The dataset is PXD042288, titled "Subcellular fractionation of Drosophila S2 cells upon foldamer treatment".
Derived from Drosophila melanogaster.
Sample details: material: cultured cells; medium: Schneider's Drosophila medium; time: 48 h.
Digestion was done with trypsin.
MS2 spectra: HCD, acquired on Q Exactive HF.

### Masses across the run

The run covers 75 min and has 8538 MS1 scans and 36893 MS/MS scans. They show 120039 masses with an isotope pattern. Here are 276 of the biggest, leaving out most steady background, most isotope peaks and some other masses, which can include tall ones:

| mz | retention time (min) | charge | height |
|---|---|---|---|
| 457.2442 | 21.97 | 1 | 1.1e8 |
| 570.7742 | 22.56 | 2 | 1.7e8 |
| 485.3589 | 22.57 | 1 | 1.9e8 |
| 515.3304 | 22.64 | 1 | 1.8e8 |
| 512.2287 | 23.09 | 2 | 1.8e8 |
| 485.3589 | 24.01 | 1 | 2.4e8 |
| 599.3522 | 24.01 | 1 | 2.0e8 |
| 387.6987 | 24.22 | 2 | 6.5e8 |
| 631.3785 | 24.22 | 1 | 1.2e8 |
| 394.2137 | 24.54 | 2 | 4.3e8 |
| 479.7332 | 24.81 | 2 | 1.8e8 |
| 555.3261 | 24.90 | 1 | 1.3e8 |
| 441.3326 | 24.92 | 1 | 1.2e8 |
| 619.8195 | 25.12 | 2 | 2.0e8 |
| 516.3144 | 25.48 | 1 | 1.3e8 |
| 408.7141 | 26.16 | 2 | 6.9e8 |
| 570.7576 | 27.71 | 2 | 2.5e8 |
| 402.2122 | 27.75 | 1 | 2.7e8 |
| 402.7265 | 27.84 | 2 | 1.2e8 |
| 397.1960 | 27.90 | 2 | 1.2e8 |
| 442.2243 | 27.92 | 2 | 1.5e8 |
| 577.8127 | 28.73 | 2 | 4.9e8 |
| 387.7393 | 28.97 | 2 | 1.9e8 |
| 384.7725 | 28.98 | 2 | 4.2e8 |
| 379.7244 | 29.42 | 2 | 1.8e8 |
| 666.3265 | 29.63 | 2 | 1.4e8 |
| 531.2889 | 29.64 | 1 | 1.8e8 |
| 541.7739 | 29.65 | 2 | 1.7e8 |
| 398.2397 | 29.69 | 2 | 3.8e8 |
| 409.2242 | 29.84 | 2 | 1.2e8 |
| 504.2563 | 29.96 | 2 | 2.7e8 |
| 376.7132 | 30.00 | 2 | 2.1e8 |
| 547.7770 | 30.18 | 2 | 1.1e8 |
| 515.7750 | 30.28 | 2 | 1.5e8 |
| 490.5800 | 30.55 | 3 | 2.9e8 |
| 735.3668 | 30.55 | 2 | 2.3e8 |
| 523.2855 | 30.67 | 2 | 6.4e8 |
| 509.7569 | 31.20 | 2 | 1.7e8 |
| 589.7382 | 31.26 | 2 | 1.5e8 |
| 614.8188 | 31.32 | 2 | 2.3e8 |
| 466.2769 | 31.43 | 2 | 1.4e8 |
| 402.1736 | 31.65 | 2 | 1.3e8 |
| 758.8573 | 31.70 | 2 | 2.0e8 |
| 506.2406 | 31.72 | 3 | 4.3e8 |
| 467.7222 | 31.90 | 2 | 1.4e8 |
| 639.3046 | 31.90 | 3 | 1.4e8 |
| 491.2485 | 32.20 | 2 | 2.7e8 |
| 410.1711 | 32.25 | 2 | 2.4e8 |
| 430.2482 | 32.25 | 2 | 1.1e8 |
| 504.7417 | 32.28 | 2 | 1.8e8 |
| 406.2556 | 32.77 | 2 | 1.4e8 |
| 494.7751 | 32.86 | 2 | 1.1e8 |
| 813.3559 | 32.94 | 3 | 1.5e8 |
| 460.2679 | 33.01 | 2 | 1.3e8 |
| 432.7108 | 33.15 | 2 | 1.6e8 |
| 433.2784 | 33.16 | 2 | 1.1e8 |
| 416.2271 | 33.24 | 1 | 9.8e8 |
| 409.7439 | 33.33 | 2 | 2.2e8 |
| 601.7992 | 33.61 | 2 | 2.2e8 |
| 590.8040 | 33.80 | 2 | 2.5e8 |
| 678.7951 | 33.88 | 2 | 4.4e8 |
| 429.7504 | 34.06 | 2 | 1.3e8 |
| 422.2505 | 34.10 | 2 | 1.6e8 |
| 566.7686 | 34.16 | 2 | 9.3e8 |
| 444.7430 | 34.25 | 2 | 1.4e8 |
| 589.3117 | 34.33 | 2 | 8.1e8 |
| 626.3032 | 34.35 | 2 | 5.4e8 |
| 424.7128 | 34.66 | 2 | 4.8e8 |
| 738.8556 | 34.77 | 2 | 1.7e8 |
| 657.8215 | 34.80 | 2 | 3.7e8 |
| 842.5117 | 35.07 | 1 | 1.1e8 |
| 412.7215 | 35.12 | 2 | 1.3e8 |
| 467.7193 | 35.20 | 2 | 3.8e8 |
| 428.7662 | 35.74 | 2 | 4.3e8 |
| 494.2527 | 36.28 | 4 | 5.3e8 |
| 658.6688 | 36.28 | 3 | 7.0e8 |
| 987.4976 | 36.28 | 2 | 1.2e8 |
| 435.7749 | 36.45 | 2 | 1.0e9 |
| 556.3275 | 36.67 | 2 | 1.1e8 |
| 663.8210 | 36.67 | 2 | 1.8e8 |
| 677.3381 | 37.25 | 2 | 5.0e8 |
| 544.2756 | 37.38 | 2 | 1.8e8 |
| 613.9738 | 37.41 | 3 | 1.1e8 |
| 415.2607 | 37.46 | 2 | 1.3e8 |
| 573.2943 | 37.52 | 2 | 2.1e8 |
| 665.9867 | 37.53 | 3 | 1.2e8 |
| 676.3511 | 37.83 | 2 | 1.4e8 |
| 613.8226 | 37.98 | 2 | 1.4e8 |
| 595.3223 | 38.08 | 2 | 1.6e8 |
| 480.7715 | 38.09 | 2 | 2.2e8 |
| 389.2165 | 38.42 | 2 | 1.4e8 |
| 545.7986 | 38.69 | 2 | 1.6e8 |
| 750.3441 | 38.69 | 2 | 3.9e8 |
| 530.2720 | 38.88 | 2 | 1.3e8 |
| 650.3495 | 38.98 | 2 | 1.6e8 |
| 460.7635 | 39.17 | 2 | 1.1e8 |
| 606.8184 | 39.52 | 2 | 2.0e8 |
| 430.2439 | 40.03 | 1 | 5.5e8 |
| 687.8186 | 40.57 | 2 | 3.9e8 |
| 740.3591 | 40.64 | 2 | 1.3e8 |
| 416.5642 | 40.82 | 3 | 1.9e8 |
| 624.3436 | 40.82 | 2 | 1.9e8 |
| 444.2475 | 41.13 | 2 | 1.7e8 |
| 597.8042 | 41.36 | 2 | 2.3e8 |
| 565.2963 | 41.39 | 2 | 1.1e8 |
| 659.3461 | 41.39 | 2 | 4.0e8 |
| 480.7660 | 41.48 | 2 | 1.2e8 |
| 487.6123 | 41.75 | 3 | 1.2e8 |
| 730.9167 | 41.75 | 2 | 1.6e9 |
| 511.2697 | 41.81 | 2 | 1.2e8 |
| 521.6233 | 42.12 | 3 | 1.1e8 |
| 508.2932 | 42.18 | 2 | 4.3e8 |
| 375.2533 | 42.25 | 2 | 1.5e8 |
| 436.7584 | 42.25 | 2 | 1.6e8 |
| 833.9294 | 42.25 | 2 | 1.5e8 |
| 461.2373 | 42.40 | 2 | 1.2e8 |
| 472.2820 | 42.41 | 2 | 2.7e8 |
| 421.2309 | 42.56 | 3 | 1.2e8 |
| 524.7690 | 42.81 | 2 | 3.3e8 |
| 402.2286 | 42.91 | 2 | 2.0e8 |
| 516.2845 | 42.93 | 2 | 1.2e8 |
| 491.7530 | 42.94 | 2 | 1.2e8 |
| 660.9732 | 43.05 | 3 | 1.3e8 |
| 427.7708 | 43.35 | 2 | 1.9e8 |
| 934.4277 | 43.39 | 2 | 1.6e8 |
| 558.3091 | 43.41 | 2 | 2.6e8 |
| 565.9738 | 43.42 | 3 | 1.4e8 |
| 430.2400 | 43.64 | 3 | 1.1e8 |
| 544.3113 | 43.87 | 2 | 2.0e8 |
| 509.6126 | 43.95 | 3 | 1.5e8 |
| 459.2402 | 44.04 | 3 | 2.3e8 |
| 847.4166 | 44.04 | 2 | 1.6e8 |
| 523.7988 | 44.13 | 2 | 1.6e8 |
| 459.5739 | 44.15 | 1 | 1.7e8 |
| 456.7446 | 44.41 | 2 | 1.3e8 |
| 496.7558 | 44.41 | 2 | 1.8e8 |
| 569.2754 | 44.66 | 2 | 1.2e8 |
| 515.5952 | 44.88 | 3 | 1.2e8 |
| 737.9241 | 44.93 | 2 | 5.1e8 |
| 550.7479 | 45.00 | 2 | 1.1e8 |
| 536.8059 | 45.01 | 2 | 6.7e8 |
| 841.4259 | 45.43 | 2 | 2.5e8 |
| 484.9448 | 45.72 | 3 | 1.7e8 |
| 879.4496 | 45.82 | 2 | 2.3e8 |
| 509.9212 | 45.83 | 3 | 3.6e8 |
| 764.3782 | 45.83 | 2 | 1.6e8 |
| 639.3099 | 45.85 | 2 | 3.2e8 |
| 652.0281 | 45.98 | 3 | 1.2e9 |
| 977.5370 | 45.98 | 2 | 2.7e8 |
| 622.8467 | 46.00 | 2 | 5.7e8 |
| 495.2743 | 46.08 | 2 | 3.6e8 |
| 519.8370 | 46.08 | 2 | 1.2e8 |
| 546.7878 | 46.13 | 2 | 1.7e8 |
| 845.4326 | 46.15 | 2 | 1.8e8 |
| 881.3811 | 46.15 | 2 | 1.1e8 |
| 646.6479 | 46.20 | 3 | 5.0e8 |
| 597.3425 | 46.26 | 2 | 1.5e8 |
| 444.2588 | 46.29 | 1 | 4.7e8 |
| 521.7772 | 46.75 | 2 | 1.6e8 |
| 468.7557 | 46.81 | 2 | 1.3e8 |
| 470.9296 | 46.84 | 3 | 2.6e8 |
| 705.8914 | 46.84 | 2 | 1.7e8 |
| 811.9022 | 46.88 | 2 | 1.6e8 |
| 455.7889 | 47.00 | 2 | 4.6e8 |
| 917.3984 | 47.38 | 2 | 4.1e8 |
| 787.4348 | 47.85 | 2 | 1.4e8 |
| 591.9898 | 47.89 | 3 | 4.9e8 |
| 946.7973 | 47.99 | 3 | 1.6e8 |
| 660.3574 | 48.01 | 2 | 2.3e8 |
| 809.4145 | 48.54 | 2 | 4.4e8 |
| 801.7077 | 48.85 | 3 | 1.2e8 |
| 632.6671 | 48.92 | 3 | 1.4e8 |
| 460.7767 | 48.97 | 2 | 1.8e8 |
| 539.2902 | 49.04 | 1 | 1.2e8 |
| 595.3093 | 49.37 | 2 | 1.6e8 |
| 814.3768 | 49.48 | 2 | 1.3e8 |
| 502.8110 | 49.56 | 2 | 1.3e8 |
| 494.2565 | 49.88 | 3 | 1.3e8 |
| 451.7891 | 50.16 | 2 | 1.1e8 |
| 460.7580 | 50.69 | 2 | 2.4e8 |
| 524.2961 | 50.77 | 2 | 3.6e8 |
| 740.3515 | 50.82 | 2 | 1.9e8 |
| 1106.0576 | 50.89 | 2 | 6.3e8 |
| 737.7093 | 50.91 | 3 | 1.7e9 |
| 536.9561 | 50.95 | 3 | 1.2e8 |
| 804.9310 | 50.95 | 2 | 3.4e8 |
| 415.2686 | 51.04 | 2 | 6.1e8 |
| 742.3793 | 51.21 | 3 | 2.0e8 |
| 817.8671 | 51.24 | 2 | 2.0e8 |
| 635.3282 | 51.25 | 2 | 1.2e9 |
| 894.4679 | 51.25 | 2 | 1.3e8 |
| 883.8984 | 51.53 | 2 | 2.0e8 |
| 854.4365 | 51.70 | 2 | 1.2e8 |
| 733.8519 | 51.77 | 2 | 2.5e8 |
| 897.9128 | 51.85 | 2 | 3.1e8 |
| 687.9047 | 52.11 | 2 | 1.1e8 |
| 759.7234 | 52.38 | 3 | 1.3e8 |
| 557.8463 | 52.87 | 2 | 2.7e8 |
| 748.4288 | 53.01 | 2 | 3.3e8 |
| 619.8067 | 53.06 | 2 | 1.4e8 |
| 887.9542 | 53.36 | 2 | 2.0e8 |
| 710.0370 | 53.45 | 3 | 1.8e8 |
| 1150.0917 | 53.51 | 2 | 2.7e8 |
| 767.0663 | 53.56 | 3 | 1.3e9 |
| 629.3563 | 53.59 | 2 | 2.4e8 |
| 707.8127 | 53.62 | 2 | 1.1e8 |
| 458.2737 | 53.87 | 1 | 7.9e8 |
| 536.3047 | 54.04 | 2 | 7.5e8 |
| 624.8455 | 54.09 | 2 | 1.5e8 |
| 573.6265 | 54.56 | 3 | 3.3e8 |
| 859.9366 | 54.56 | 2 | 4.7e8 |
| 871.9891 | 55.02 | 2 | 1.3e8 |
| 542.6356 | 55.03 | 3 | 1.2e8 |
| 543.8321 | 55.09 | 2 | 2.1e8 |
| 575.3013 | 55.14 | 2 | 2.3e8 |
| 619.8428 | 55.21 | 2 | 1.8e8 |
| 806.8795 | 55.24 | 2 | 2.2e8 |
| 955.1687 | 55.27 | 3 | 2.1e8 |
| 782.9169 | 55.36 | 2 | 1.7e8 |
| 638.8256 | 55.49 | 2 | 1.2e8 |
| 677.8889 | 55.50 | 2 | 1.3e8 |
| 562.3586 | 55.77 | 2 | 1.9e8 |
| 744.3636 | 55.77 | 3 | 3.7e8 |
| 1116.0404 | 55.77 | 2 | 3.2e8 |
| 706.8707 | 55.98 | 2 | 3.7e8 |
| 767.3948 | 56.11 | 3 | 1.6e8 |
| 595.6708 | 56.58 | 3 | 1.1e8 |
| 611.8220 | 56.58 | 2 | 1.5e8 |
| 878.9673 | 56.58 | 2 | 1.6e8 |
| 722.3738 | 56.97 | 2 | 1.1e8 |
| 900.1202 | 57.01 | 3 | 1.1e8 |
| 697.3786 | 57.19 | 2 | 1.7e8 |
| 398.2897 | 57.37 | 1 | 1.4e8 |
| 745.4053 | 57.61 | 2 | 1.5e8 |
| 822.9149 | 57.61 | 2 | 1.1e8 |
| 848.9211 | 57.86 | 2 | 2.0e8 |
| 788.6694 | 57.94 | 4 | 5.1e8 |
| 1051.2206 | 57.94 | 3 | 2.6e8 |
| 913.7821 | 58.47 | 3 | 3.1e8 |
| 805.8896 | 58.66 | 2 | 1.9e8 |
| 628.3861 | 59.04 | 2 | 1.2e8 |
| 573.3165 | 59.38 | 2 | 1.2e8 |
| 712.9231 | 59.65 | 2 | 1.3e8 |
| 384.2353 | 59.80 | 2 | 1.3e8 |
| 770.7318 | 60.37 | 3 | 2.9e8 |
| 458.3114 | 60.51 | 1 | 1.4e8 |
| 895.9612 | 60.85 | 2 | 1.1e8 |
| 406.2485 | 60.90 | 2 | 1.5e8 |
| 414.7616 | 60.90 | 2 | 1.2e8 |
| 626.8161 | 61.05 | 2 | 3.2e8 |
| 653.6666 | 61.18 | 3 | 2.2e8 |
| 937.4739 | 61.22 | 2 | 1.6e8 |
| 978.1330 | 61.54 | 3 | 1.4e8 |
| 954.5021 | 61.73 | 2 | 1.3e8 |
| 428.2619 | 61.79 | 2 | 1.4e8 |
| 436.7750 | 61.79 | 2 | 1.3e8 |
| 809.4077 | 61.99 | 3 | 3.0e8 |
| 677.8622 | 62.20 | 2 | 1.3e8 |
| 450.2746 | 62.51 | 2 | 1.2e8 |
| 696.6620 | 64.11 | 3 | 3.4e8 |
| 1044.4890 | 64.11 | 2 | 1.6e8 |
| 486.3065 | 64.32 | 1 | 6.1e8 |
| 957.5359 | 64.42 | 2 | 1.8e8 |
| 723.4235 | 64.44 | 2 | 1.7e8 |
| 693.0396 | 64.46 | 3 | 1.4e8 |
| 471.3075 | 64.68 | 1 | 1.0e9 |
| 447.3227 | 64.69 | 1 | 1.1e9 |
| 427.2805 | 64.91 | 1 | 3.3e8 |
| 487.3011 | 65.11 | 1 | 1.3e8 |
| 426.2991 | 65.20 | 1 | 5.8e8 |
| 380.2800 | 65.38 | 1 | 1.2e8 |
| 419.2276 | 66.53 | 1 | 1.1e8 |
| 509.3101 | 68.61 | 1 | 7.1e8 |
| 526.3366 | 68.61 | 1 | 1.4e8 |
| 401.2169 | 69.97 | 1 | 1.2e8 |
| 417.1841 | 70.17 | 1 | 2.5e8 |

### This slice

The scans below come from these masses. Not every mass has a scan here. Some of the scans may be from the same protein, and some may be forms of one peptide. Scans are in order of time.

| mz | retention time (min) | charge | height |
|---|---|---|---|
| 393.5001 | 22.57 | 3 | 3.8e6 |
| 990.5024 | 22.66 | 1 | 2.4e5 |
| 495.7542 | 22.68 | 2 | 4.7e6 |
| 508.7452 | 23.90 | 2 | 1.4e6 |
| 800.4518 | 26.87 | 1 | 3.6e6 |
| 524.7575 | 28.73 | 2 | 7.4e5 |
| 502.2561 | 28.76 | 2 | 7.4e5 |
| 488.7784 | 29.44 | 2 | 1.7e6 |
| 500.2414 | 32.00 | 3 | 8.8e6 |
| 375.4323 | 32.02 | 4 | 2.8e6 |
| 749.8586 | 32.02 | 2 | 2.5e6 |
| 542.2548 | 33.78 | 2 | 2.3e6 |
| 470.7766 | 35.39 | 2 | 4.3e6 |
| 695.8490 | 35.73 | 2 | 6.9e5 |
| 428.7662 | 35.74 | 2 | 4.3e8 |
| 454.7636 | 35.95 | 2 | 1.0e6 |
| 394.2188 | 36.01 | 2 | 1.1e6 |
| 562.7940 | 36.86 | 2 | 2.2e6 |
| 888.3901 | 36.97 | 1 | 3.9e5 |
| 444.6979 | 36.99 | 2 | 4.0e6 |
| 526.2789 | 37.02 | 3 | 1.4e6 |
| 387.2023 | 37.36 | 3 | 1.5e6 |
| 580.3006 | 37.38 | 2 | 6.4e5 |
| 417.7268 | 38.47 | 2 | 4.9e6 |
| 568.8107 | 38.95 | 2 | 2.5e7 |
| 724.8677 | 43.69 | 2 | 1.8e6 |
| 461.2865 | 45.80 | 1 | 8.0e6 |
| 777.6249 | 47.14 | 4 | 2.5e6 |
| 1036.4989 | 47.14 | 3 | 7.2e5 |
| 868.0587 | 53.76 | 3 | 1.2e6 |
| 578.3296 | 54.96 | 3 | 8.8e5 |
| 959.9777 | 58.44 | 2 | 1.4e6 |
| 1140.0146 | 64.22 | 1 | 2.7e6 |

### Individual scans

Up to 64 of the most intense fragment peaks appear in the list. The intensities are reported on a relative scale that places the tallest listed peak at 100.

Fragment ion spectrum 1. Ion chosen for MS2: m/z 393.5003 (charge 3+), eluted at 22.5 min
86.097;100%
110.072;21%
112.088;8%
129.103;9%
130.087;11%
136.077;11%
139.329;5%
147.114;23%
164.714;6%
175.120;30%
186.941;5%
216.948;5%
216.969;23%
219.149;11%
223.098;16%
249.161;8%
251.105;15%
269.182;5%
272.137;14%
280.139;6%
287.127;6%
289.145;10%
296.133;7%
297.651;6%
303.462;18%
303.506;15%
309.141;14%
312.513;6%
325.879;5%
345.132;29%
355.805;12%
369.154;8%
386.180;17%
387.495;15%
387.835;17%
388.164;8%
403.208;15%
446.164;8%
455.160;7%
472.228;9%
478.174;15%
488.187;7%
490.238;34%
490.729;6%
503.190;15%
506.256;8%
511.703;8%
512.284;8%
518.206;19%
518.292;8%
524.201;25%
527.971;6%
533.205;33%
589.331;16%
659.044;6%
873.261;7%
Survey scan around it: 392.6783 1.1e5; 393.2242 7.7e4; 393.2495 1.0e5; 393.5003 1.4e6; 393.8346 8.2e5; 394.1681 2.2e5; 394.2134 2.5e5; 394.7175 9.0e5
ID: none found

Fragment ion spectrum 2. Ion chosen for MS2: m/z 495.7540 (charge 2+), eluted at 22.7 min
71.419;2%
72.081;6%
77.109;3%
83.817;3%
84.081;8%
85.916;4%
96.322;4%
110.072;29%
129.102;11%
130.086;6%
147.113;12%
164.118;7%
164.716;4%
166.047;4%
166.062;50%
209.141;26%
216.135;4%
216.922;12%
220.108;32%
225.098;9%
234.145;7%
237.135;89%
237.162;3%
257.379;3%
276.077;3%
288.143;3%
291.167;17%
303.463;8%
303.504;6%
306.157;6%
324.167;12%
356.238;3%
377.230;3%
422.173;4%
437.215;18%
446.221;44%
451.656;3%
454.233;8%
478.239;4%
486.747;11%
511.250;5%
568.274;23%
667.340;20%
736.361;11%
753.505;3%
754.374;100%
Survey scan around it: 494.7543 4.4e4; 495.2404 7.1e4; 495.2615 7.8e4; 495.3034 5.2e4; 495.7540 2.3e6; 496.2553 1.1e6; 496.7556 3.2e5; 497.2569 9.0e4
ID: VHSVGGYGSK
Probability correct: 0.99
Not ruled out: nothing close
From: Phenylalanine--tRNA ligase alpha subunit (alpha-PheRS, Q9W3J5)
Fragment ions:
754.374 → y8+
237.135 → b2+
446.221 → y9++
110.072 → immonium H
209.141 → a2+
568.274 → y6+
667.340 → y7+
437.215 → y9-H2O++
291.167 → y3+
324.167 → b3+
147.113 → y1+
129.102 → y1-H2O+
486.747 → parent-H2O++
736.361 → y8-H2O+
225.098 → int HS
84.081 → immonium K-NH3
454.233 → y4+
234.145 → y2+
72.081 → immonium V
306.157 → b3-H2O+
130.086 → y1-NH3+
511.250 → y5+
216.135 → y2-H2O+

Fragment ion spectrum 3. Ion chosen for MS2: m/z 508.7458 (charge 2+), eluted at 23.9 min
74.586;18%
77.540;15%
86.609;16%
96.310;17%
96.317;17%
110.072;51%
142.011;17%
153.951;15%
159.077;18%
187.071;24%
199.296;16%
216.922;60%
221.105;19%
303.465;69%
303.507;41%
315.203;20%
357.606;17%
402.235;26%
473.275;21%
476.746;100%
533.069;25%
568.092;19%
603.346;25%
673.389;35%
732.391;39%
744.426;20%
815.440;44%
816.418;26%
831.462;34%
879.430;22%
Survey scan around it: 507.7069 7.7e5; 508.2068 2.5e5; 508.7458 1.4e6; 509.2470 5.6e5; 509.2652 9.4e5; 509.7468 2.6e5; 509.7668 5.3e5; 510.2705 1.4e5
ID: HM(+15.99)ESELVR
Probability correct: 0.90
Not ruled out: nothing close
From: Cyclin-dependent kinase 1 (Cdk1, P23572)
Fragment ions:
476.746 → parent-CH4SO++
110.072 → immonium H
732.391 → y6+
603.346 → y5+
879.430 → y7+
221.105 → b2-CH4SO+

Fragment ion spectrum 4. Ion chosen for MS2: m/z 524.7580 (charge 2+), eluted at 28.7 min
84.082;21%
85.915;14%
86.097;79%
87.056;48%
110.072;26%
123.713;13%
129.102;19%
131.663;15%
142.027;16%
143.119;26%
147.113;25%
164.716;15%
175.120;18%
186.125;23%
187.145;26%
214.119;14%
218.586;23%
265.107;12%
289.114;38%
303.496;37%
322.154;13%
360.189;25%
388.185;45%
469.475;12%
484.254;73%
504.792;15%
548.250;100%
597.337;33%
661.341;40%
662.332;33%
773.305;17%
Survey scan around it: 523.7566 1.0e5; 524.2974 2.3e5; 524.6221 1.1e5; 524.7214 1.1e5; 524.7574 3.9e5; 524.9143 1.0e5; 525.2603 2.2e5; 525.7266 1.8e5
ID: SSNVIPEM(+15.99)R
Probability correct: 0.99
Not ruled out: nothing close
From: DNA replication licensing factor MCM4 (dpa, Q26454)
Fragment ions:
548.250 → y4+
86.097 → immonium L/I
484.254 → y4-CH4SO+
87.056 → immonium N
388.185 → b4+
661.341 → y5+
289.114 → b3+
597.337 → y5-CH4SO+
360.189 → a4+
175.120 → y1+
322.154 → y2+

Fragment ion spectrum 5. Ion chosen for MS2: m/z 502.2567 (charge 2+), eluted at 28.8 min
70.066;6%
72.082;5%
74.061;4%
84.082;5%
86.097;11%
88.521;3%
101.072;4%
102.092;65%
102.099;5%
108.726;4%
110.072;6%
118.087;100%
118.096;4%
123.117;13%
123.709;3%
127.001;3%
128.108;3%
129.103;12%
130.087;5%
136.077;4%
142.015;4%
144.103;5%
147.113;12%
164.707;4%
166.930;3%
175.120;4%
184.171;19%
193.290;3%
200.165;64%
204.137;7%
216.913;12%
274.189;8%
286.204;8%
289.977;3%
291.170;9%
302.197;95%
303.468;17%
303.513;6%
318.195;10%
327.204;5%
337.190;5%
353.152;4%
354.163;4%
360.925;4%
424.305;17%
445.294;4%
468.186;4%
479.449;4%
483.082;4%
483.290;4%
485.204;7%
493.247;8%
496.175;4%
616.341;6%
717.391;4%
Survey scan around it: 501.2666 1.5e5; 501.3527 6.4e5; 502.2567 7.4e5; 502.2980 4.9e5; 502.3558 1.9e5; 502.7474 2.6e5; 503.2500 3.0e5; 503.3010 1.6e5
ID: QSATDPLSGK
Probability correct: 0.90
Not ruled out: nothing close
From: DNA replication licensing factor MCM4 (dpa, Q26454)
Fragment ions:
129.103 → y1-H2O+
147.113 → y1+
86.097 → immonium L/I
291.170 → y3+
493.247 → parent-H2O++
485.204 → b5-H2O+
204.137 → y2+
616.341 → y6+
70.066 → immonium P
84.082 → immonium K-NH3
130.087 → y1-NH3+
717.391 → y7+
483.290 → y5-H2O+
101.072 → a1+
74.061 → immonium T

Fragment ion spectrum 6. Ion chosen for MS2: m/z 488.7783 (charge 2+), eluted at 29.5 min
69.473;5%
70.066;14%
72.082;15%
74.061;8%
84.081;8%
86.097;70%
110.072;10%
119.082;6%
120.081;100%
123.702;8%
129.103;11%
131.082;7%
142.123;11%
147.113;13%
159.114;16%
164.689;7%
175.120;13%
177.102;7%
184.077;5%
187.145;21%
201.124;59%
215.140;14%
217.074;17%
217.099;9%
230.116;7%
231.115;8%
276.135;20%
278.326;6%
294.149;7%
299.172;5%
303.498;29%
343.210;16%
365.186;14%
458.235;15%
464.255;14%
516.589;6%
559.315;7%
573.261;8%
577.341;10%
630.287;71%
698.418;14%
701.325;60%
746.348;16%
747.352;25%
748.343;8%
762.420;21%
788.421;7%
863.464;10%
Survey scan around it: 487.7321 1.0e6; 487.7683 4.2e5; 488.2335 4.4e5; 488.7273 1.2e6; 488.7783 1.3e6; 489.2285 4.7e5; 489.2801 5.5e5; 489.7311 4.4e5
ID: LTGQIVAM(+15.99)K
Probability correct: 0.99
Not ruled out: nothing close
From: Cyclin-dependent kinase 1 (Cdk1, P23572)
Fragment ions:
86.097 → immonium L/I
187.145 → a2+
762.420 → y7+
72.082 → immonium V
698.418 → y7-CH4SO+
365.186 → y3+
464.255 → y4+
215.140 → b2+
147.113 → y1+
129.103 → y1-H2O+
863.464 → y8+
577.341 → y5+
84.081 → immonium K-NH3
74.061 → immonium T
294.149 → y2+
299.172 → int GQI

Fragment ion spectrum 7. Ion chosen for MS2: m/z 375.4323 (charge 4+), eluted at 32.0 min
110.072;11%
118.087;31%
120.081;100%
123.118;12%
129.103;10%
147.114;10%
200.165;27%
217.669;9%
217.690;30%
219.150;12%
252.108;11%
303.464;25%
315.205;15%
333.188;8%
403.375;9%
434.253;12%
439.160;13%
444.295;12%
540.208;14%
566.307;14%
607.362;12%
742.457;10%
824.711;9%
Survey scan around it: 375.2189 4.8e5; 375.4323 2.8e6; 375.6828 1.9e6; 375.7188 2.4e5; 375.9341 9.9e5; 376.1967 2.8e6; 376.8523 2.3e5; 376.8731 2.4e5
ID: DAHDTFFVNHPAK
Probability correct: 0.99
Not ruled out: nothing close
From: Phenylalanine--tRNA ligase alpha subunit (alpha-PheRS, Q9W3J5)
Fragment ions:
120.081 → immonium F
315.205 → y3+
540.208 → b5+
566.307 → y5+
439.160 → b4+
434.253 → y4-H2O+
110.072 → immonium H
129.103 → y1-H2O+
147.114 → y1+
333.188 → y6++

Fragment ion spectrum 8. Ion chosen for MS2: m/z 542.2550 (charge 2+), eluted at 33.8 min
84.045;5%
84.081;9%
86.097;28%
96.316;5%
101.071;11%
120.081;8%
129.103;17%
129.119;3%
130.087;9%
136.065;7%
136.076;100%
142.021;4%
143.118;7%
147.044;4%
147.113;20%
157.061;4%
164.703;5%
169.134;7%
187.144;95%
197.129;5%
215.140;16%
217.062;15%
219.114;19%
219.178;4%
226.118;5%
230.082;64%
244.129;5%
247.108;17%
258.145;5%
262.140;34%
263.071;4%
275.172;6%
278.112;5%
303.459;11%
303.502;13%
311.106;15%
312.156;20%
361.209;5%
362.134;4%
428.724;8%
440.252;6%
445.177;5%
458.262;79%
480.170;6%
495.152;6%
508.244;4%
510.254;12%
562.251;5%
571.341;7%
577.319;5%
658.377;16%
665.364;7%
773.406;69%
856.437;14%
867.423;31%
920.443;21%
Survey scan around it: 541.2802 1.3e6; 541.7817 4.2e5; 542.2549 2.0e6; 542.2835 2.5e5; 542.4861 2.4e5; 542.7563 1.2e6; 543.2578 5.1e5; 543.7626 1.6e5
ID: YM(+15.99)DSLPVDK
Probability correct: 0.99
Not ruled out: nothing close
From: Cyclin-dependent kinase 1 (Cdk1, P23572)
Fragment ions:
136.076 → immonium Y
458.262 → y4+
773.406 → y7+
262.140 → y2+
86.097 → immonium L/I
920.443 → y8+
312.156 → int PVD
147.113 → y1+
247.108 → b2-CH4SO+
129.103 → y1-H2O+
658.377 → y6+
311.106 → b2+
510.254 → parent-CH4SO++
84.081 → immonium K-NH3
130.087 → y1-NH3+
571.341 → y5+
169.134 → int PV-CO
495.152 → b4-H2O+
440.252 → y4-H2O+
244.129 → y2-H2O+
361.209 → y3+
197.129 → int PV
562.251 → b5-CH4SO+
362.134 → b3-CH4SO+
263.071 → int M(+15.99)D

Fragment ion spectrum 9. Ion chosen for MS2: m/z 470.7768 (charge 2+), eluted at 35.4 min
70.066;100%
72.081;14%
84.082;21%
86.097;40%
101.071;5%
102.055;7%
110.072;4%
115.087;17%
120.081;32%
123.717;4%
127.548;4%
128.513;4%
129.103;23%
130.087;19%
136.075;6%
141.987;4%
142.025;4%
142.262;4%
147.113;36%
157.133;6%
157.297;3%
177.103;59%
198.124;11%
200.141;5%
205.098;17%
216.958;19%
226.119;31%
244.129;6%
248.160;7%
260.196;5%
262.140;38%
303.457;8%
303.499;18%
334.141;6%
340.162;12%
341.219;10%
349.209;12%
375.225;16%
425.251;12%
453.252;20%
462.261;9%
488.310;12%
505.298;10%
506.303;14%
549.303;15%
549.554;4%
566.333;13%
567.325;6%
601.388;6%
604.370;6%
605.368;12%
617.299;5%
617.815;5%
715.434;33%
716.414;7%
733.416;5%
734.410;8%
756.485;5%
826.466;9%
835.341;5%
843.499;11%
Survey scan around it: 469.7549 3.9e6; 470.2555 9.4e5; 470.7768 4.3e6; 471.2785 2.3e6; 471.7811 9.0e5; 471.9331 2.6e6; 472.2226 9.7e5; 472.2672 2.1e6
ID: PQNLLIDK
Probability correct: 0.99
Not ruled out: nothing close
From: Cyclin-dependent kinase 1 (Cdk1, P23572)
Fragment ions:
70.066 → immonium P
86.097 → immonium L/I
262.140 → y2+
147.113 → y1+
715.434 → y6+
226.119 → b2+
129.103 → y1-H2O+
84.082 → immonium K-NH3
453.252 → b4+
130.087 → y1-NH3+
375.225 → y3+
549.303 → b5-NH3+
566.333 → b5+
340.162 → b3+
488.310 → y4+
425.251 → a4+
198.124 → a2+
843.499 → y7+
341.219 → int NLL
462.261 → parent-NH3++
826.466 → y7-NH3+
244.129 → y2-H2O+
601.388 → y5+
101.071 → immonium Q

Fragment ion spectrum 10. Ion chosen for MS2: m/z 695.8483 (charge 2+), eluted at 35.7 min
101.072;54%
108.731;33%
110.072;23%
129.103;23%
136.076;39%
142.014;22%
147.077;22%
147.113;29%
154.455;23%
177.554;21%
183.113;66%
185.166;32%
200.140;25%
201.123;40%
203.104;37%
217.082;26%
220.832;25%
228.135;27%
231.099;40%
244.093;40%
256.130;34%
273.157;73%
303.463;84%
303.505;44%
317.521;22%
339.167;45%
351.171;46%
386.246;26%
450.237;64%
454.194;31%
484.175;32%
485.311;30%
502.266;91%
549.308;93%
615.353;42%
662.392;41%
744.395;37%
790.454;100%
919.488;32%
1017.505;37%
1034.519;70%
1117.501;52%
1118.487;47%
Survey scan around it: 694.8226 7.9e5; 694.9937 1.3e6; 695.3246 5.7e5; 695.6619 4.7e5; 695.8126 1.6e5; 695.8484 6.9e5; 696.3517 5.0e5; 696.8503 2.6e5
ID: EVQDEGAIVVM(+15.99)GK
Probability correct: 0.99
Not ruled out: nothing close
From: DNA replication licensing factor MCM4 (dpa, Q26454)
Fragment ions:
790.454 → y8+
549.308 → y5+
1034.519 → y10+
450.237 → y4+
101.072 → immonium Q
351.171 → y3+
339.167 → b3-H2O+
662.392 → y6+
201.123 → a2+
919.488 → y9+
454.194 → b4-H2O+
485.311 → y5-CH4SO+
147.113 → y1+
129.103 → y1-H2O+

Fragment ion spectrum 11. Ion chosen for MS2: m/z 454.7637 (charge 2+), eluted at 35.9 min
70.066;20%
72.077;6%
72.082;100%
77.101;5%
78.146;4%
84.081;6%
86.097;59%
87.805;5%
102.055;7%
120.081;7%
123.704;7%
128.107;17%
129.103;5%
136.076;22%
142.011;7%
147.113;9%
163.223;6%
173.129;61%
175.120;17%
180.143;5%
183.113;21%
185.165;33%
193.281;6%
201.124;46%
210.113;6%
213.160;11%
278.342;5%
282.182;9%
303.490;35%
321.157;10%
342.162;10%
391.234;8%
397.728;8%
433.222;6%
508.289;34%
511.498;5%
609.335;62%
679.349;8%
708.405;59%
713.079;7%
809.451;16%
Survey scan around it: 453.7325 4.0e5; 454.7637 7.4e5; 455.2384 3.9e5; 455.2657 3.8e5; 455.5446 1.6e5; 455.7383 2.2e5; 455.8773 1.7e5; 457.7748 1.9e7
ID: VTVTGIYR
Probability correct: 0.99
Not ruled out: nothing close
From: DNA replication licensing factor MCM4 (dpa, Q26454)
Fragment ions:
72.082 → immonium V
609.335 → y5+
173.129 → a2+
86.097 → immonium L/I
708.405 → y6+
201.124 → b2+
508.289 → y4+
136.076 → immonium Y
183.113 → b2-H2O+
175.120 → y1+
809.451 → y7+
321.157 → y2-NH3+
282.182 → b3-H2O+

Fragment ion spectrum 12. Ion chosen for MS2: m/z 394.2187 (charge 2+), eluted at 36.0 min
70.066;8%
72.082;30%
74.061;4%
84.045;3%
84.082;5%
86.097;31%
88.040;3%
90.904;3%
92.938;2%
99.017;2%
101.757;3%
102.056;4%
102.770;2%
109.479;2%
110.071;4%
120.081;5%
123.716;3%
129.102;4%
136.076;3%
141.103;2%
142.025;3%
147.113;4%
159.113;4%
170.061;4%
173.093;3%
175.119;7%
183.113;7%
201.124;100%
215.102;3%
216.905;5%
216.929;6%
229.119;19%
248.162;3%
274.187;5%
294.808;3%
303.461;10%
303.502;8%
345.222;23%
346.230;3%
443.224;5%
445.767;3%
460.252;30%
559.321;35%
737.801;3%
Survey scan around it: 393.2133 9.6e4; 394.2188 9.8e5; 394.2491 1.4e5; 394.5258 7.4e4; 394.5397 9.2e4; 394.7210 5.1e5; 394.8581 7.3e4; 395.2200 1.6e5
ID: EVVDGLR
Probability correct: 0.90
Not ruled out: nothing close
From: Protein male-specific lethal-3 (msl-3, P50536)
Fragment ions:
201.124 → a2+
559.321 → y5+
86.097 → immonium L/I
72.082 → immonium V
460.252 → y4+
345.222 → y3+
229.119 → b2+
175.119 → y1+
443.224 → y4-NH3+
102.056 → a1+
88.040 → immonium D
215.102 → int VD
84.045 → immonium E-H2O

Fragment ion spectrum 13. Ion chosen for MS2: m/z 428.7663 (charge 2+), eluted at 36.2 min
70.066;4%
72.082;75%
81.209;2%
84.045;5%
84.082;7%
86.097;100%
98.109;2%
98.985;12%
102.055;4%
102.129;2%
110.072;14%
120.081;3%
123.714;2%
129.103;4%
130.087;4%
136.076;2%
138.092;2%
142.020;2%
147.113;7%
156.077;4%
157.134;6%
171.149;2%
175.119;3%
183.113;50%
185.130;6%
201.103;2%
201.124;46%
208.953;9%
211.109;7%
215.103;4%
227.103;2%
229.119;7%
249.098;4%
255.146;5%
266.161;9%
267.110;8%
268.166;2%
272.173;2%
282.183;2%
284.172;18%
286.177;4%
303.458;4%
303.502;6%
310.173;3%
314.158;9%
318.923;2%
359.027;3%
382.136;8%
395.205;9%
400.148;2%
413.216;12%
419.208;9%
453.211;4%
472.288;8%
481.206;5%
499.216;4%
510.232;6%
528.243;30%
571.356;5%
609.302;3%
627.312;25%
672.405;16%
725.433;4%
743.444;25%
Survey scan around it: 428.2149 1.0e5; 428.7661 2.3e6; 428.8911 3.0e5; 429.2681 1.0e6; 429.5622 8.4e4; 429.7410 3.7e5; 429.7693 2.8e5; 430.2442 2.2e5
ID: unidentified

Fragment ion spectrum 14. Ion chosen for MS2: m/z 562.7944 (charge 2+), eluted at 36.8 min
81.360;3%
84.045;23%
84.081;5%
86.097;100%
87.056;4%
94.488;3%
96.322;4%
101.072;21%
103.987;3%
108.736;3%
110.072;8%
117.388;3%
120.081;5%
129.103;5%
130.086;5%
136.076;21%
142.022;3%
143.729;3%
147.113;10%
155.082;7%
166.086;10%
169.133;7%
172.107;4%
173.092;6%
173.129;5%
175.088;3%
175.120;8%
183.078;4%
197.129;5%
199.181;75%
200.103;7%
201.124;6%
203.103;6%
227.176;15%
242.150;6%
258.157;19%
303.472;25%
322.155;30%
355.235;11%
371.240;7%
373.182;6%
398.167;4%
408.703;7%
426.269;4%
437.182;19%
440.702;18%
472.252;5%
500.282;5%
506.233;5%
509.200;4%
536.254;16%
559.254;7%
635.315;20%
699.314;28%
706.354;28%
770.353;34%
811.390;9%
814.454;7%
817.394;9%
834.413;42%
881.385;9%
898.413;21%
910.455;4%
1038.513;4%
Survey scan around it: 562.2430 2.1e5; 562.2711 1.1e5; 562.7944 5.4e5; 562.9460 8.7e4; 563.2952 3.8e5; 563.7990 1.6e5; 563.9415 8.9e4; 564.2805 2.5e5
ID: LIQAYVDM(+15.99)R
Probability correct: 0.99
Not ruled out: nothing close
From: DNA replication licensing factor MCM4 (dpa, Q26454)
Fragment ions:
86.097 → immonium L/I
199.181 → a2+
834.413 → y7-CH4SO+
770.353 → y6+
322.155 → y2+
706.354 → y6-CH4SO+
699.314 → y5+
84.045 → immonium Q-NH3
101.072 → immonium Q
136.076 → immonium Y
898.413 → y7+
635.315 → y5-CH4SO+
258.157 → y2-CH4SO+
437.182 → y3+
440.702 → y7-H2O++
536.254 → y4+
227.176 → b2+
355.235 → b3+
881.385 → y7-NH3+
175.120 → y1+
200.103 → int QA
373.182 → y3-CH4SO+
242.150 → int IQ
472.252 → y4-CH4SO+
172.107 → int QA-CO
426.269 → b4+

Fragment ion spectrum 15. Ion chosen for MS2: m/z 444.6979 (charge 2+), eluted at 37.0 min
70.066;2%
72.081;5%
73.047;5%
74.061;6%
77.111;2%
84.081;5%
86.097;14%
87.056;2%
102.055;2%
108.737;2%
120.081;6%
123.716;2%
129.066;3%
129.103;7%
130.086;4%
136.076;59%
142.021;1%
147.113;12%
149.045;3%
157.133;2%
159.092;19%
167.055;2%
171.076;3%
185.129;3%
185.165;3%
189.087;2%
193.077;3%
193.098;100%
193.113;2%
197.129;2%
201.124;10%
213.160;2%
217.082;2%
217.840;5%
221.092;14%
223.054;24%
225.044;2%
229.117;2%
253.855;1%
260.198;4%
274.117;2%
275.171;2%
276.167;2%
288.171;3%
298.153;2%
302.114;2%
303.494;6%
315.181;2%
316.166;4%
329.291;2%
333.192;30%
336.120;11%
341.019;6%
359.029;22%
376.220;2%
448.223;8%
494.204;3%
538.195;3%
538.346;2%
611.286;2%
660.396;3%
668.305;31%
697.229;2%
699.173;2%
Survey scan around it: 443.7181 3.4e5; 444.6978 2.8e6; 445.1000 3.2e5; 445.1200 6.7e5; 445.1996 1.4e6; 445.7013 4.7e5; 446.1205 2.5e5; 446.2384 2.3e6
ID: GYGYDWK
Probability correct: 0.99
Not ruled out: nothing close
From: Phenylalanine--tRNA ligase alpha subunit (alpha-PheRS, Q9W3J5)
Fragment ions:
193.098 → a2+
136.076 → immonium Y
668.305 → y5+
333.192 → y2+
159.092 → immonium W
221.092 → b2+
147.113 → y1+
336.120 → int GYD
448.223 → y3+
129.103 → y1-H2O+
84.081 → immonium K-NH3
130.086 → y1-NH3+
316.166 → y2-NH3+
538.195 → b5-H2O+
274.117 → int DW-CO
315.181 → y2-H2O+
302.114 → int DW
611.286 → y4+

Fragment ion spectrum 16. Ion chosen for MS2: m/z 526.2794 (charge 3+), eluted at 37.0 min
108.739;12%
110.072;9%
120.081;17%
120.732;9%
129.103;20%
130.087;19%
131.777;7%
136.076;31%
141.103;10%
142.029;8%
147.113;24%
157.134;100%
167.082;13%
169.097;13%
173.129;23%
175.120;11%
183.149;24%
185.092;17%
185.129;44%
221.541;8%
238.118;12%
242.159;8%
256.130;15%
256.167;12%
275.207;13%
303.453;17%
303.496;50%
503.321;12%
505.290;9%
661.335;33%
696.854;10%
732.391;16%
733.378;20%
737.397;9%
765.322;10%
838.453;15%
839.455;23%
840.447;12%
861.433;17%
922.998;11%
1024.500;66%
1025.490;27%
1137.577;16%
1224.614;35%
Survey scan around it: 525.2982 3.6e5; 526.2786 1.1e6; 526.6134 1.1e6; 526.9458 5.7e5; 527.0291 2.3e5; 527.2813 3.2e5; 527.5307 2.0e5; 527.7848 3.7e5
ID: AIAPSIYENDDIKK
Probability correct: 0.99
Not ruled out: nothing close
From: DNA replication licensing factor MCM4 (dpa, Q26454)
Fragment ions:
157.134 → a2+
1024.500 → y8+
185.129 → b2+
1224.614 → y10+
661.335 → y11++
136.076 → immonium Y
147.113 → y1+
129.103 → y1-H2O+
130.087 → y1-NH3+
185.092 → int PS
861.433 → y7+
1137.577 → y9+
732.391 → y6+
256.130 → int APS
169.097 → int AP
275.207 → y2+
167.082 → int PS-H2O
238.118 → int APS-H2O
503.321 → y4+
256.167 → b3+
696.854 → y12++
141.103 → int AP-CO

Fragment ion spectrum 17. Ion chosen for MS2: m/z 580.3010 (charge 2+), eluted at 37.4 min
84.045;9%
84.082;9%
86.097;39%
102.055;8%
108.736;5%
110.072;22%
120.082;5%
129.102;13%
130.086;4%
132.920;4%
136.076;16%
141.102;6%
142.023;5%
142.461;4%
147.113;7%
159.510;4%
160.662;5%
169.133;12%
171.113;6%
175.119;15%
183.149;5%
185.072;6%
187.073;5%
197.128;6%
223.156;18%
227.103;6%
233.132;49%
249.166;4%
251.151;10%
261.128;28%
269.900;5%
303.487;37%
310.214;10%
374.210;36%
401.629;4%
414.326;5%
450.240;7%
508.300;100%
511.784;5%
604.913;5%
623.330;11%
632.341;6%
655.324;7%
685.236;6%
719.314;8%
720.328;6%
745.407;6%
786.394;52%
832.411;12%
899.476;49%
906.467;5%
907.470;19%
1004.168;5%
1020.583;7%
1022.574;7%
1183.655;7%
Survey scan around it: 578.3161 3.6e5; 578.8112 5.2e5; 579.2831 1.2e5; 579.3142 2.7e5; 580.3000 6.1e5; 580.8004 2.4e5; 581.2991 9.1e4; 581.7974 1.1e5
ID: M(+15.99)LIYDPVHR
Probability correct: 0.99
Not ruled out: nothing close
From: Cyclin-dependent kinase 1 (Cdk1, P23572)
Fragment ions:
508.300 → y4+
786.394 → y6+
233.132 → a2+
899.476 → y7+
86.097 → immonium L/I
374.210 → b3+
261.128 → b2+
110.072 → immonium H
136.076 → immonium Y
175.119 → y1+
623.330 → y5+
310.214 → b3-CH4SO+
450.240 → y7++
197.128 → b2-CH4SO+

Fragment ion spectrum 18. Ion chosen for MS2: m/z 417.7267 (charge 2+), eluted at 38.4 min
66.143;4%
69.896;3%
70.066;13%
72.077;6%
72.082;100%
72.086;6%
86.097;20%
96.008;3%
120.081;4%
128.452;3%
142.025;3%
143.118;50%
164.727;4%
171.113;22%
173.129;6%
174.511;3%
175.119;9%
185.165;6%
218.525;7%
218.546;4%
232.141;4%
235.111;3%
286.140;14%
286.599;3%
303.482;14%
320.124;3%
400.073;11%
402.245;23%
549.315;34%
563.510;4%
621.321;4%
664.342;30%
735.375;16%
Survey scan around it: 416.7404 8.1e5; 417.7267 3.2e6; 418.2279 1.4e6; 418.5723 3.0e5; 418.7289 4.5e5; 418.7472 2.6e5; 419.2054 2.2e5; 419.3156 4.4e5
ID: VADFGLGR
Probability correct: 0.99
Not ruled out: nothing close
From: Cyclin-dependent kinase 1 (Cdk1, P23572)
Fragment ions:
72.082 → immonium V
143.118 → a2+
549.315 → y5+
664.342 → y6+
402.245 → y4+
171.113 → b2+
86.097 → immonium L/I
735.375 → y7+
286.140 → b3+
175.119 → y1+
120.081 → immonium F
232.141 → y2+
320.124 → int DFG

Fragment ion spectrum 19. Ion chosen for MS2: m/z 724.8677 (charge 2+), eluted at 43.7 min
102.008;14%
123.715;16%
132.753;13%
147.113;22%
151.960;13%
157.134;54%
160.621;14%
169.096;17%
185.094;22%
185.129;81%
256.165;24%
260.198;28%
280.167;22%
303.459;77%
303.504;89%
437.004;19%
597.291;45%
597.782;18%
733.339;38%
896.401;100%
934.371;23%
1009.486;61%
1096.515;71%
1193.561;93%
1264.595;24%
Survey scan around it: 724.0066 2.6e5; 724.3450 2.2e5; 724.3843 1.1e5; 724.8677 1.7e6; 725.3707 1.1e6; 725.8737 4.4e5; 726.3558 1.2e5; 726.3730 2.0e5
Against scan 16, the neutral mass is about 128.10 Da lighter. Recurring here: that scan's b2+, b3+ and y1+. Shifted by that mass, divided by the ion's charge: scan 16's y7+ to 733.339 (y6+ here), y8+ to 896.401 (y7+ here), y9+ to 1009.486 (y8+ here), y10+ to 1096.515 (y9+ here), y11++ to 597.291 (y10++ here).
ID: AIAPSIYENDDIK
Probability correct: 0.99
Not ruled out: nothing close
From: DNA replication licensing factor MCM4 (dpa, Q26454)
Fragment ions:
896.401 → y7+
1193.561 → y10+
185.129 → b2+
1096.515 → y9+
1009.486 → y8+
157.134 → a2+
597.291 → y10++
733.339 → y6+
260.198 → y2+
256.165 → b3+
1264.595 → y11+
185.094 → int PS
147.113 → y1+
169.096 → int AP

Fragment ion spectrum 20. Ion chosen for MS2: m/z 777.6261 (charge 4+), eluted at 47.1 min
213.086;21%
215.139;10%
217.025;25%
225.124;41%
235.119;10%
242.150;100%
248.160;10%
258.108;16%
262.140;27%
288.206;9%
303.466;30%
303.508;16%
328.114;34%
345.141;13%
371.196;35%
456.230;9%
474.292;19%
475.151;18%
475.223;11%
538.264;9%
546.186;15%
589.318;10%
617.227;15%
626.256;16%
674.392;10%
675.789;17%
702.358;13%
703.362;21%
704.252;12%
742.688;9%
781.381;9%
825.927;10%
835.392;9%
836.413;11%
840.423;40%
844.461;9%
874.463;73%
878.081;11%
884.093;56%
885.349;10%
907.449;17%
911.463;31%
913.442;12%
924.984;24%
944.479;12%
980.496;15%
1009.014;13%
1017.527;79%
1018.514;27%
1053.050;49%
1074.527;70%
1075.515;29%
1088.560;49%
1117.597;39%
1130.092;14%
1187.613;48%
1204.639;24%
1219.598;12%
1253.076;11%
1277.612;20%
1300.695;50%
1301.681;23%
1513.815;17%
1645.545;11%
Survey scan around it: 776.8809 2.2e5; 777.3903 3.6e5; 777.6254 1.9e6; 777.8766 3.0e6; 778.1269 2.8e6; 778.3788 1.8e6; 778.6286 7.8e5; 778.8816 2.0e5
ID: LQESPDDM(+15.99)AAGQTPHNVLLYAHNDLVDK
Probability correct: 0.99
Not ruled out: nothing close
From: DNA replication licensing factor MCM4 (dpa, Q26454)
Fragment ions:
242.150 → b2+
1017.527 → y18++
874.463 → y15++
1074.527 → y9+
884.093 → y24+++
1300.695 → y11+
1088.560 → y20++
1053.050 → y19++
1187.613 → y10+
225.124 → b2-NH3+
840.423 → y7+
371.196 → b3+
328.114 → int PDD
911.463 → y8+
262.140 → y2+
924.984 → y16++
213.086 → int PD
703.362 → y6+
474.292 → y4+
475.151 → int PDDM(+15.99)
1513.815 → y13+
258.108 → int QE
617.227 → int PDDM(+15.99)AA
546.186 → int PDDM(+15.99)A
980.496 → y17-NH3++
1009.014 → y18-NH3++
702.358 → y19+++
345.141 → int QES
1219.598 → y22++
825.927 → y14++
235.119 → int PH
589.318 → y5+
456.230 → y8++

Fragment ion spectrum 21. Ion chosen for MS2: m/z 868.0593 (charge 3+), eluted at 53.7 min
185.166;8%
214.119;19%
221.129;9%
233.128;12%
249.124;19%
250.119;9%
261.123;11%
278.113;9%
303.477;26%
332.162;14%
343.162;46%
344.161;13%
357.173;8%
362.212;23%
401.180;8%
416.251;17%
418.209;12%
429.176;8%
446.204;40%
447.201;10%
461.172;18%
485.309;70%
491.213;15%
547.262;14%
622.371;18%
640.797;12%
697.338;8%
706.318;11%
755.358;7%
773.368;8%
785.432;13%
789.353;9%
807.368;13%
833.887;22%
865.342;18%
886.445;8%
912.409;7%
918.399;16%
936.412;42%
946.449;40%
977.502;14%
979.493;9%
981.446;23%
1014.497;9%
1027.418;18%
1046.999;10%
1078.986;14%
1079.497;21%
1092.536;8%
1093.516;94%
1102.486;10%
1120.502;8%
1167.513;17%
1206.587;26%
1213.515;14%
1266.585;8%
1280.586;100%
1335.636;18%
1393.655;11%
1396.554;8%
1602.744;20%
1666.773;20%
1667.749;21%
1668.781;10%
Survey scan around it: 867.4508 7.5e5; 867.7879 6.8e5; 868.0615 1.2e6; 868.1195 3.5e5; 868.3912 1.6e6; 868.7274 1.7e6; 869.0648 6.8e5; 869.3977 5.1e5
ID: PAYNPYTEPSM[+15.9949]EIFC[+58.0055]YHPGLAK
Probability correct: 0.90
Not ruled out: nothing close
From: Phenylalanine--tRNA ligase alpha subunit (alpha-PheRS, Q9W3J5)
Fragment ions:
1093.516 → y9+
485.309 → y5+
936.412 → b8+
446.204 → b4+
946.449 → y8+
1206.587 → y10+
833.887 → y14++
1666.773 → y14+
1335.636 → y11+
622.371 → y6+
461.172 → int EPSM[+15.9949]
918.399 → b8-H2O+
491.213 → int PYTE
332.162 → b3+
547.262 → y9++
1078.986 → y18++
785.432 → y7+
807.368 → b7+
233.128 → int PY-CO
418.209 → a4+
706.318 → b6+
261.123 → int PY
1102.486 → b10-H2O+
250.119 → int YN-CO
789.353 → b7-H2O+
278.113 → int YN
429.176 → b4-NH3+
1120.502 → b10+

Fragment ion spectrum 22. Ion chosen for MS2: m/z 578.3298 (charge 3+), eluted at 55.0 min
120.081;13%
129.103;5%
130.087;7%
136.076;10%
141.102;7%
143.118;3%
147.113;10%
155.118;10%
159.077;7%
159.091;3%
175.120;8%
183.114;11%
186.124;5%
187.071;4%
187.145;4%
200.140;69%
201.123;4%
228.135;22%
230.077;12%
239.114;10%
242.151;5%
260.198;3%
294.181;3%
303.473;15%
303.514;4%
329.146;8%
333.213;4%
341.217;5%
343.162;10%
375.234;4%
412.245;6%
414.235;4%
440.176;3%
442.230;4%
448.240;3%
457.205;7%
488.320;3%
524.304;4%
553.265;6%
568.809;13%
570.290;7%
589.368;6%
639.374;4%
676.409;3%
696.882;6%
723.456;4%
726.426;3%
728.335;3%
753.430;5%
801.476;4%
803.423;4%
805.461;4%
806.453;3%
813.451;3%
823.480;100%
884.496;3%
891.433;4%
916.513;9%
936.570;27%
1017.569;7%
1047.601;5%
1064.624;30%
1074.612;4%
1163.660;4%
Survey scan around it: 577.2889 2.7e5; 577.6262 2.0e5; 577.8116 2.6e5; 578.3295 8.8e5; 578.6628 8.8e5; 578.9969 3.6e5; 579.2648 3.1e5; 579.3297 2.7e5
ID: NIIDNVQLPHTLLSR
Probability correct: 0.99
Not ruled out: nothing close
From: DNA replication licensing factor MCM4 (dpa, Q26454)
Fragment ions:
823.480 → y7+
200.140 → a2+
1064.624 → y9+
936.570 → y8+
228.135 → b2+
230.077 → int DN
183.114 → int LS-H2O
343.162 → int IDN
239.114 → int HT
175.120 → y1+
329.146 → int DNV
457.205 → int DNVQ
570.290 → b5+
412.245 → y7++
696.882 → y12++
553.265 → b5-NH3+
589.368 → y5+
753.430 → y13++
341.217 → b3+
1047.601 → y9-NH3+
242.151 → int QL
442.230 → int IDNV
201.123 → int LS
805.461 → y7-H2O+
524.304 → y9-NH3++
375.234 → y3+
639.374 → y11++
806.453 → y7-NH3+
488.320 → y4+
726.426 → y6+

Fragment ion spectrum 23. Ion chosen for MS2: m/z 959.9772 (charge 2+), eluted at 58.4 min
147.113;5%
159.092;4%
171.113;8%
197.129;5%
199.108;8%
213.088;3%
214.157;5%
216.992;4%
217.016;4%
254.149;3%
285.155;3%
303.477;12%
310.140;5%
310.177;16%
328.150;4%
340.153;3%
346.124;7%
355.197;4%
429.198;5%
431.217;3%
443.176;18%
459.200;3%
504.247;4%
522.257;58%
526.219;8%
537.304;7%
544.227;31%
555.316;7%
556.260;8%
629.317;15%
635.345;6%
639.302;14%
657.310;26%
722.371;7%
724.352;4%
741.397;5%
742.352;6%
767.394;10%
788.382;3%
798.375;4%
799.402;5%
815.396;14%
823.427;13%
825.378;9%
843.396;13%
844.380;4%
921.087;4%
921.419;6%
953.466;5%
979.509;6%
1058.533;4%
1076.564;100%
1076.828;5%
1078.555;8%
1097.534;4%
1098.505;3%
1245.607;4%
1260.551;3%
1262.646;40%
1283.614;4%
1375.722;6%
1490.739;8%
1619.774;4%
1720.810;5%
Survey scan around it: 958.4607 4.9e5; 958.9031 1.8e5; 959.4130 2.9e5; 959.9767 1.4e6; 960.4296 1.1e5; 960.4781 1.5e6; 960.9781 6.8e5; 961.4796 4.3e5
ID: TPTEDIWPGVTSLPDYK
Probability correct: 0.99
Not ruled out: nothing close
From: Cyclin-dependent kinase 1 (Cdk1, P23572)
Fragment ions:
1076.564 → y10+
522.257 → y4+
1262.646 → y11+
544.227 → b5+
657.310 → b6+
443.176 → int PTED
310.177 → y2+
629.317 → a6+
639.302 → b6-H2O+
815.396 → a7+
823.427 → y7+
843.396 → b7+
825.378 → b7-H2O+
556.260 → int PTEDI
199.108 → b2+
526.219 → b5-H2O+
1490.739 → y13+
171.113 → a2+
722.371 → y6+
555.316 → int PGVTSL
346.124 → int TED
635.345 → y5+
979.509 → y9+
1375.722 → y12+
147.113 → y1+
429.198 → b4+
310.140 → int PTE-H2O
328.150 → int PTE
159.092 → immonium W
504.247 → y4-H2O+
1619.774 → y14+
355.197 → int PGVT
1245.607 → y11-NH3+
213.088 → int PD
254.149 → int PGV

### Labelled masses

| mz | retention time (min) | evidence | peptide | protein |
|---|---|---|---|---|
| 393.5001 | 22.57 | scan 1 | unassigned | - |
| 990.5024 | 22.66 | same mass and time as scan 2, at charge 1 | VHSVGGYGSK | alpha-PheRS |
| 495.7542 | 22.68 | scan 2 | VHSVGGYGSK | alpha-PheRS |
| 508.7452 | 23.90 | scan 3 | HM(+15.99)ESELVR | Cdk1 |
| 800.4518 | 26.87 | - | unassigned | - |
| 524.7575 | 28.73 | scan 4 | SSNVIPEM(+15.99)R | dpa |
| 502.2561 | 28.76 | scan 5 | QSATDPLSGK | dpa |
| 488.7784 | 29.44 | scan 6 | LTGQIVAM(+15.99)K | Cdk1 |
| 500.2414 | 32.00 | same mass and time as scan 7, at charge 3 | DAHDTFFVNHPAK | alpha-PheRS |
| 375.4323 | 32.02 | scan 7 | DAHDTFFVNHPAK | alpha-PheRS |
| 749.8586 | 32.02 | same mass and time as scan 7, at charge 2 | DAHDTFFVNHPAK | alpha-PheRS |
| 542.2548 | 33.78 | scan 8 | YM(+15.99)DSLPVDK | Cdk1 |
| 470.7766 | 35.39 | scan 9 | PQNLLIDK | Cdk1 |
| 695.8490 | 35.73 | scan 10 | EVQDEGAIVVM(+15.99)GK | dpa |
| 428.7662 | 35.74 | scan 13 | unassigned | - |
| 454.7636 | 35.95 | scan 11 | VTVTGIYR | dpa |
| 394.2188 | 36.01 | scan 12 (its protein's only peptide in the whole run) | EVVDGLR | msl-3 (rests on one peptide) |
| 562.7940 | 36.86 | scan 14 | LIQAYVDM(+15.99)R | dpa |
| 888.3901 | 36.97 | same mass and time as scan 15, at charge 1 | GYGYDWK | alpha-PheRS |
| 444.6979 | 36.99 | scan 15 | GYGYDWK | alpha-PheRS |
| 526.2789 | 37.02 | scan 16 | AIAPSIYENDDIKK | dpa |
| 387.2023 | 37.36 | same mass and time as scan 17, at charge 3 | M(+15.99)LIYDPVHR | Cdk1 |
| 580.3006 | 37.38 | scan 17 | M(+15.99)LIYDPVHR | Cdk1 |
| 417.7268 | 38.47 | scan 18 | VADFGLGR | Cdk1 |
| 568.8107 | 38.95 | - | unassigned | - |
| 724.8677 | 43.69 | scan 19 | AIAPSIYENDDIK | dpa |
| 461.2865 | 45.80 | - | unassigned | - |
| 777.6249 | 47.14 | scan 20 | LQESPDDM(+15.99)AAGQTPHNVLLYAHNDLVDK | dpa |
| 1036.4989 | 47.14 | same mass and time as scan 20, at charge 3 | LQESPDDM(+15.99)AAGQTPHNVLLYAHNDLVDK | dpa |
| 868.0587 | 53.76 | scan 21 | PAYNPYTEPSM[+15.9949]EIFC[+58.0055]YHPGLAK | alpha-PheRS |
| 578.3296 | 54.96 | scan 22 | NIIDNVQLPHTLLSR | dpa |
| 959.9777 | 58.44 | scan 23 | TPTEDIWPGVTSLPDYK | Cdk1 |
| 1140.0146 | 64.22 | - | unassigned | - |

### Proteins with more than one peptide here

- Scans 2, 7, 15 and 21: 4 peptides of Phenylalanine--tRNA ligase alpha subunit (alpha-PheRS, Q9W3J5). These scans cover residues 271-283, 298-314 and 407-428 of its 498 residues.
- Scans 3, 6, 8, 9, 17, 18 and 23: 7 peptides of Cyclin-dependent kinase 1 (Cdk1, P23572). These scans cover residues 25-33, 90-106, 131-138, 144-151, 222-238 and 267-275 of its 297 residues.
- Scans 4, 5, 10, 11, 14, 16, 19, 20 and 22: 9 peptides of DNA replication licensing factor MCM4 (dpa, Q26454). These scans cover residues 295-303, 357-384, 391-398, 467-480, 631-645, 712-720, 773-782 and 848-860 of its 866 residues.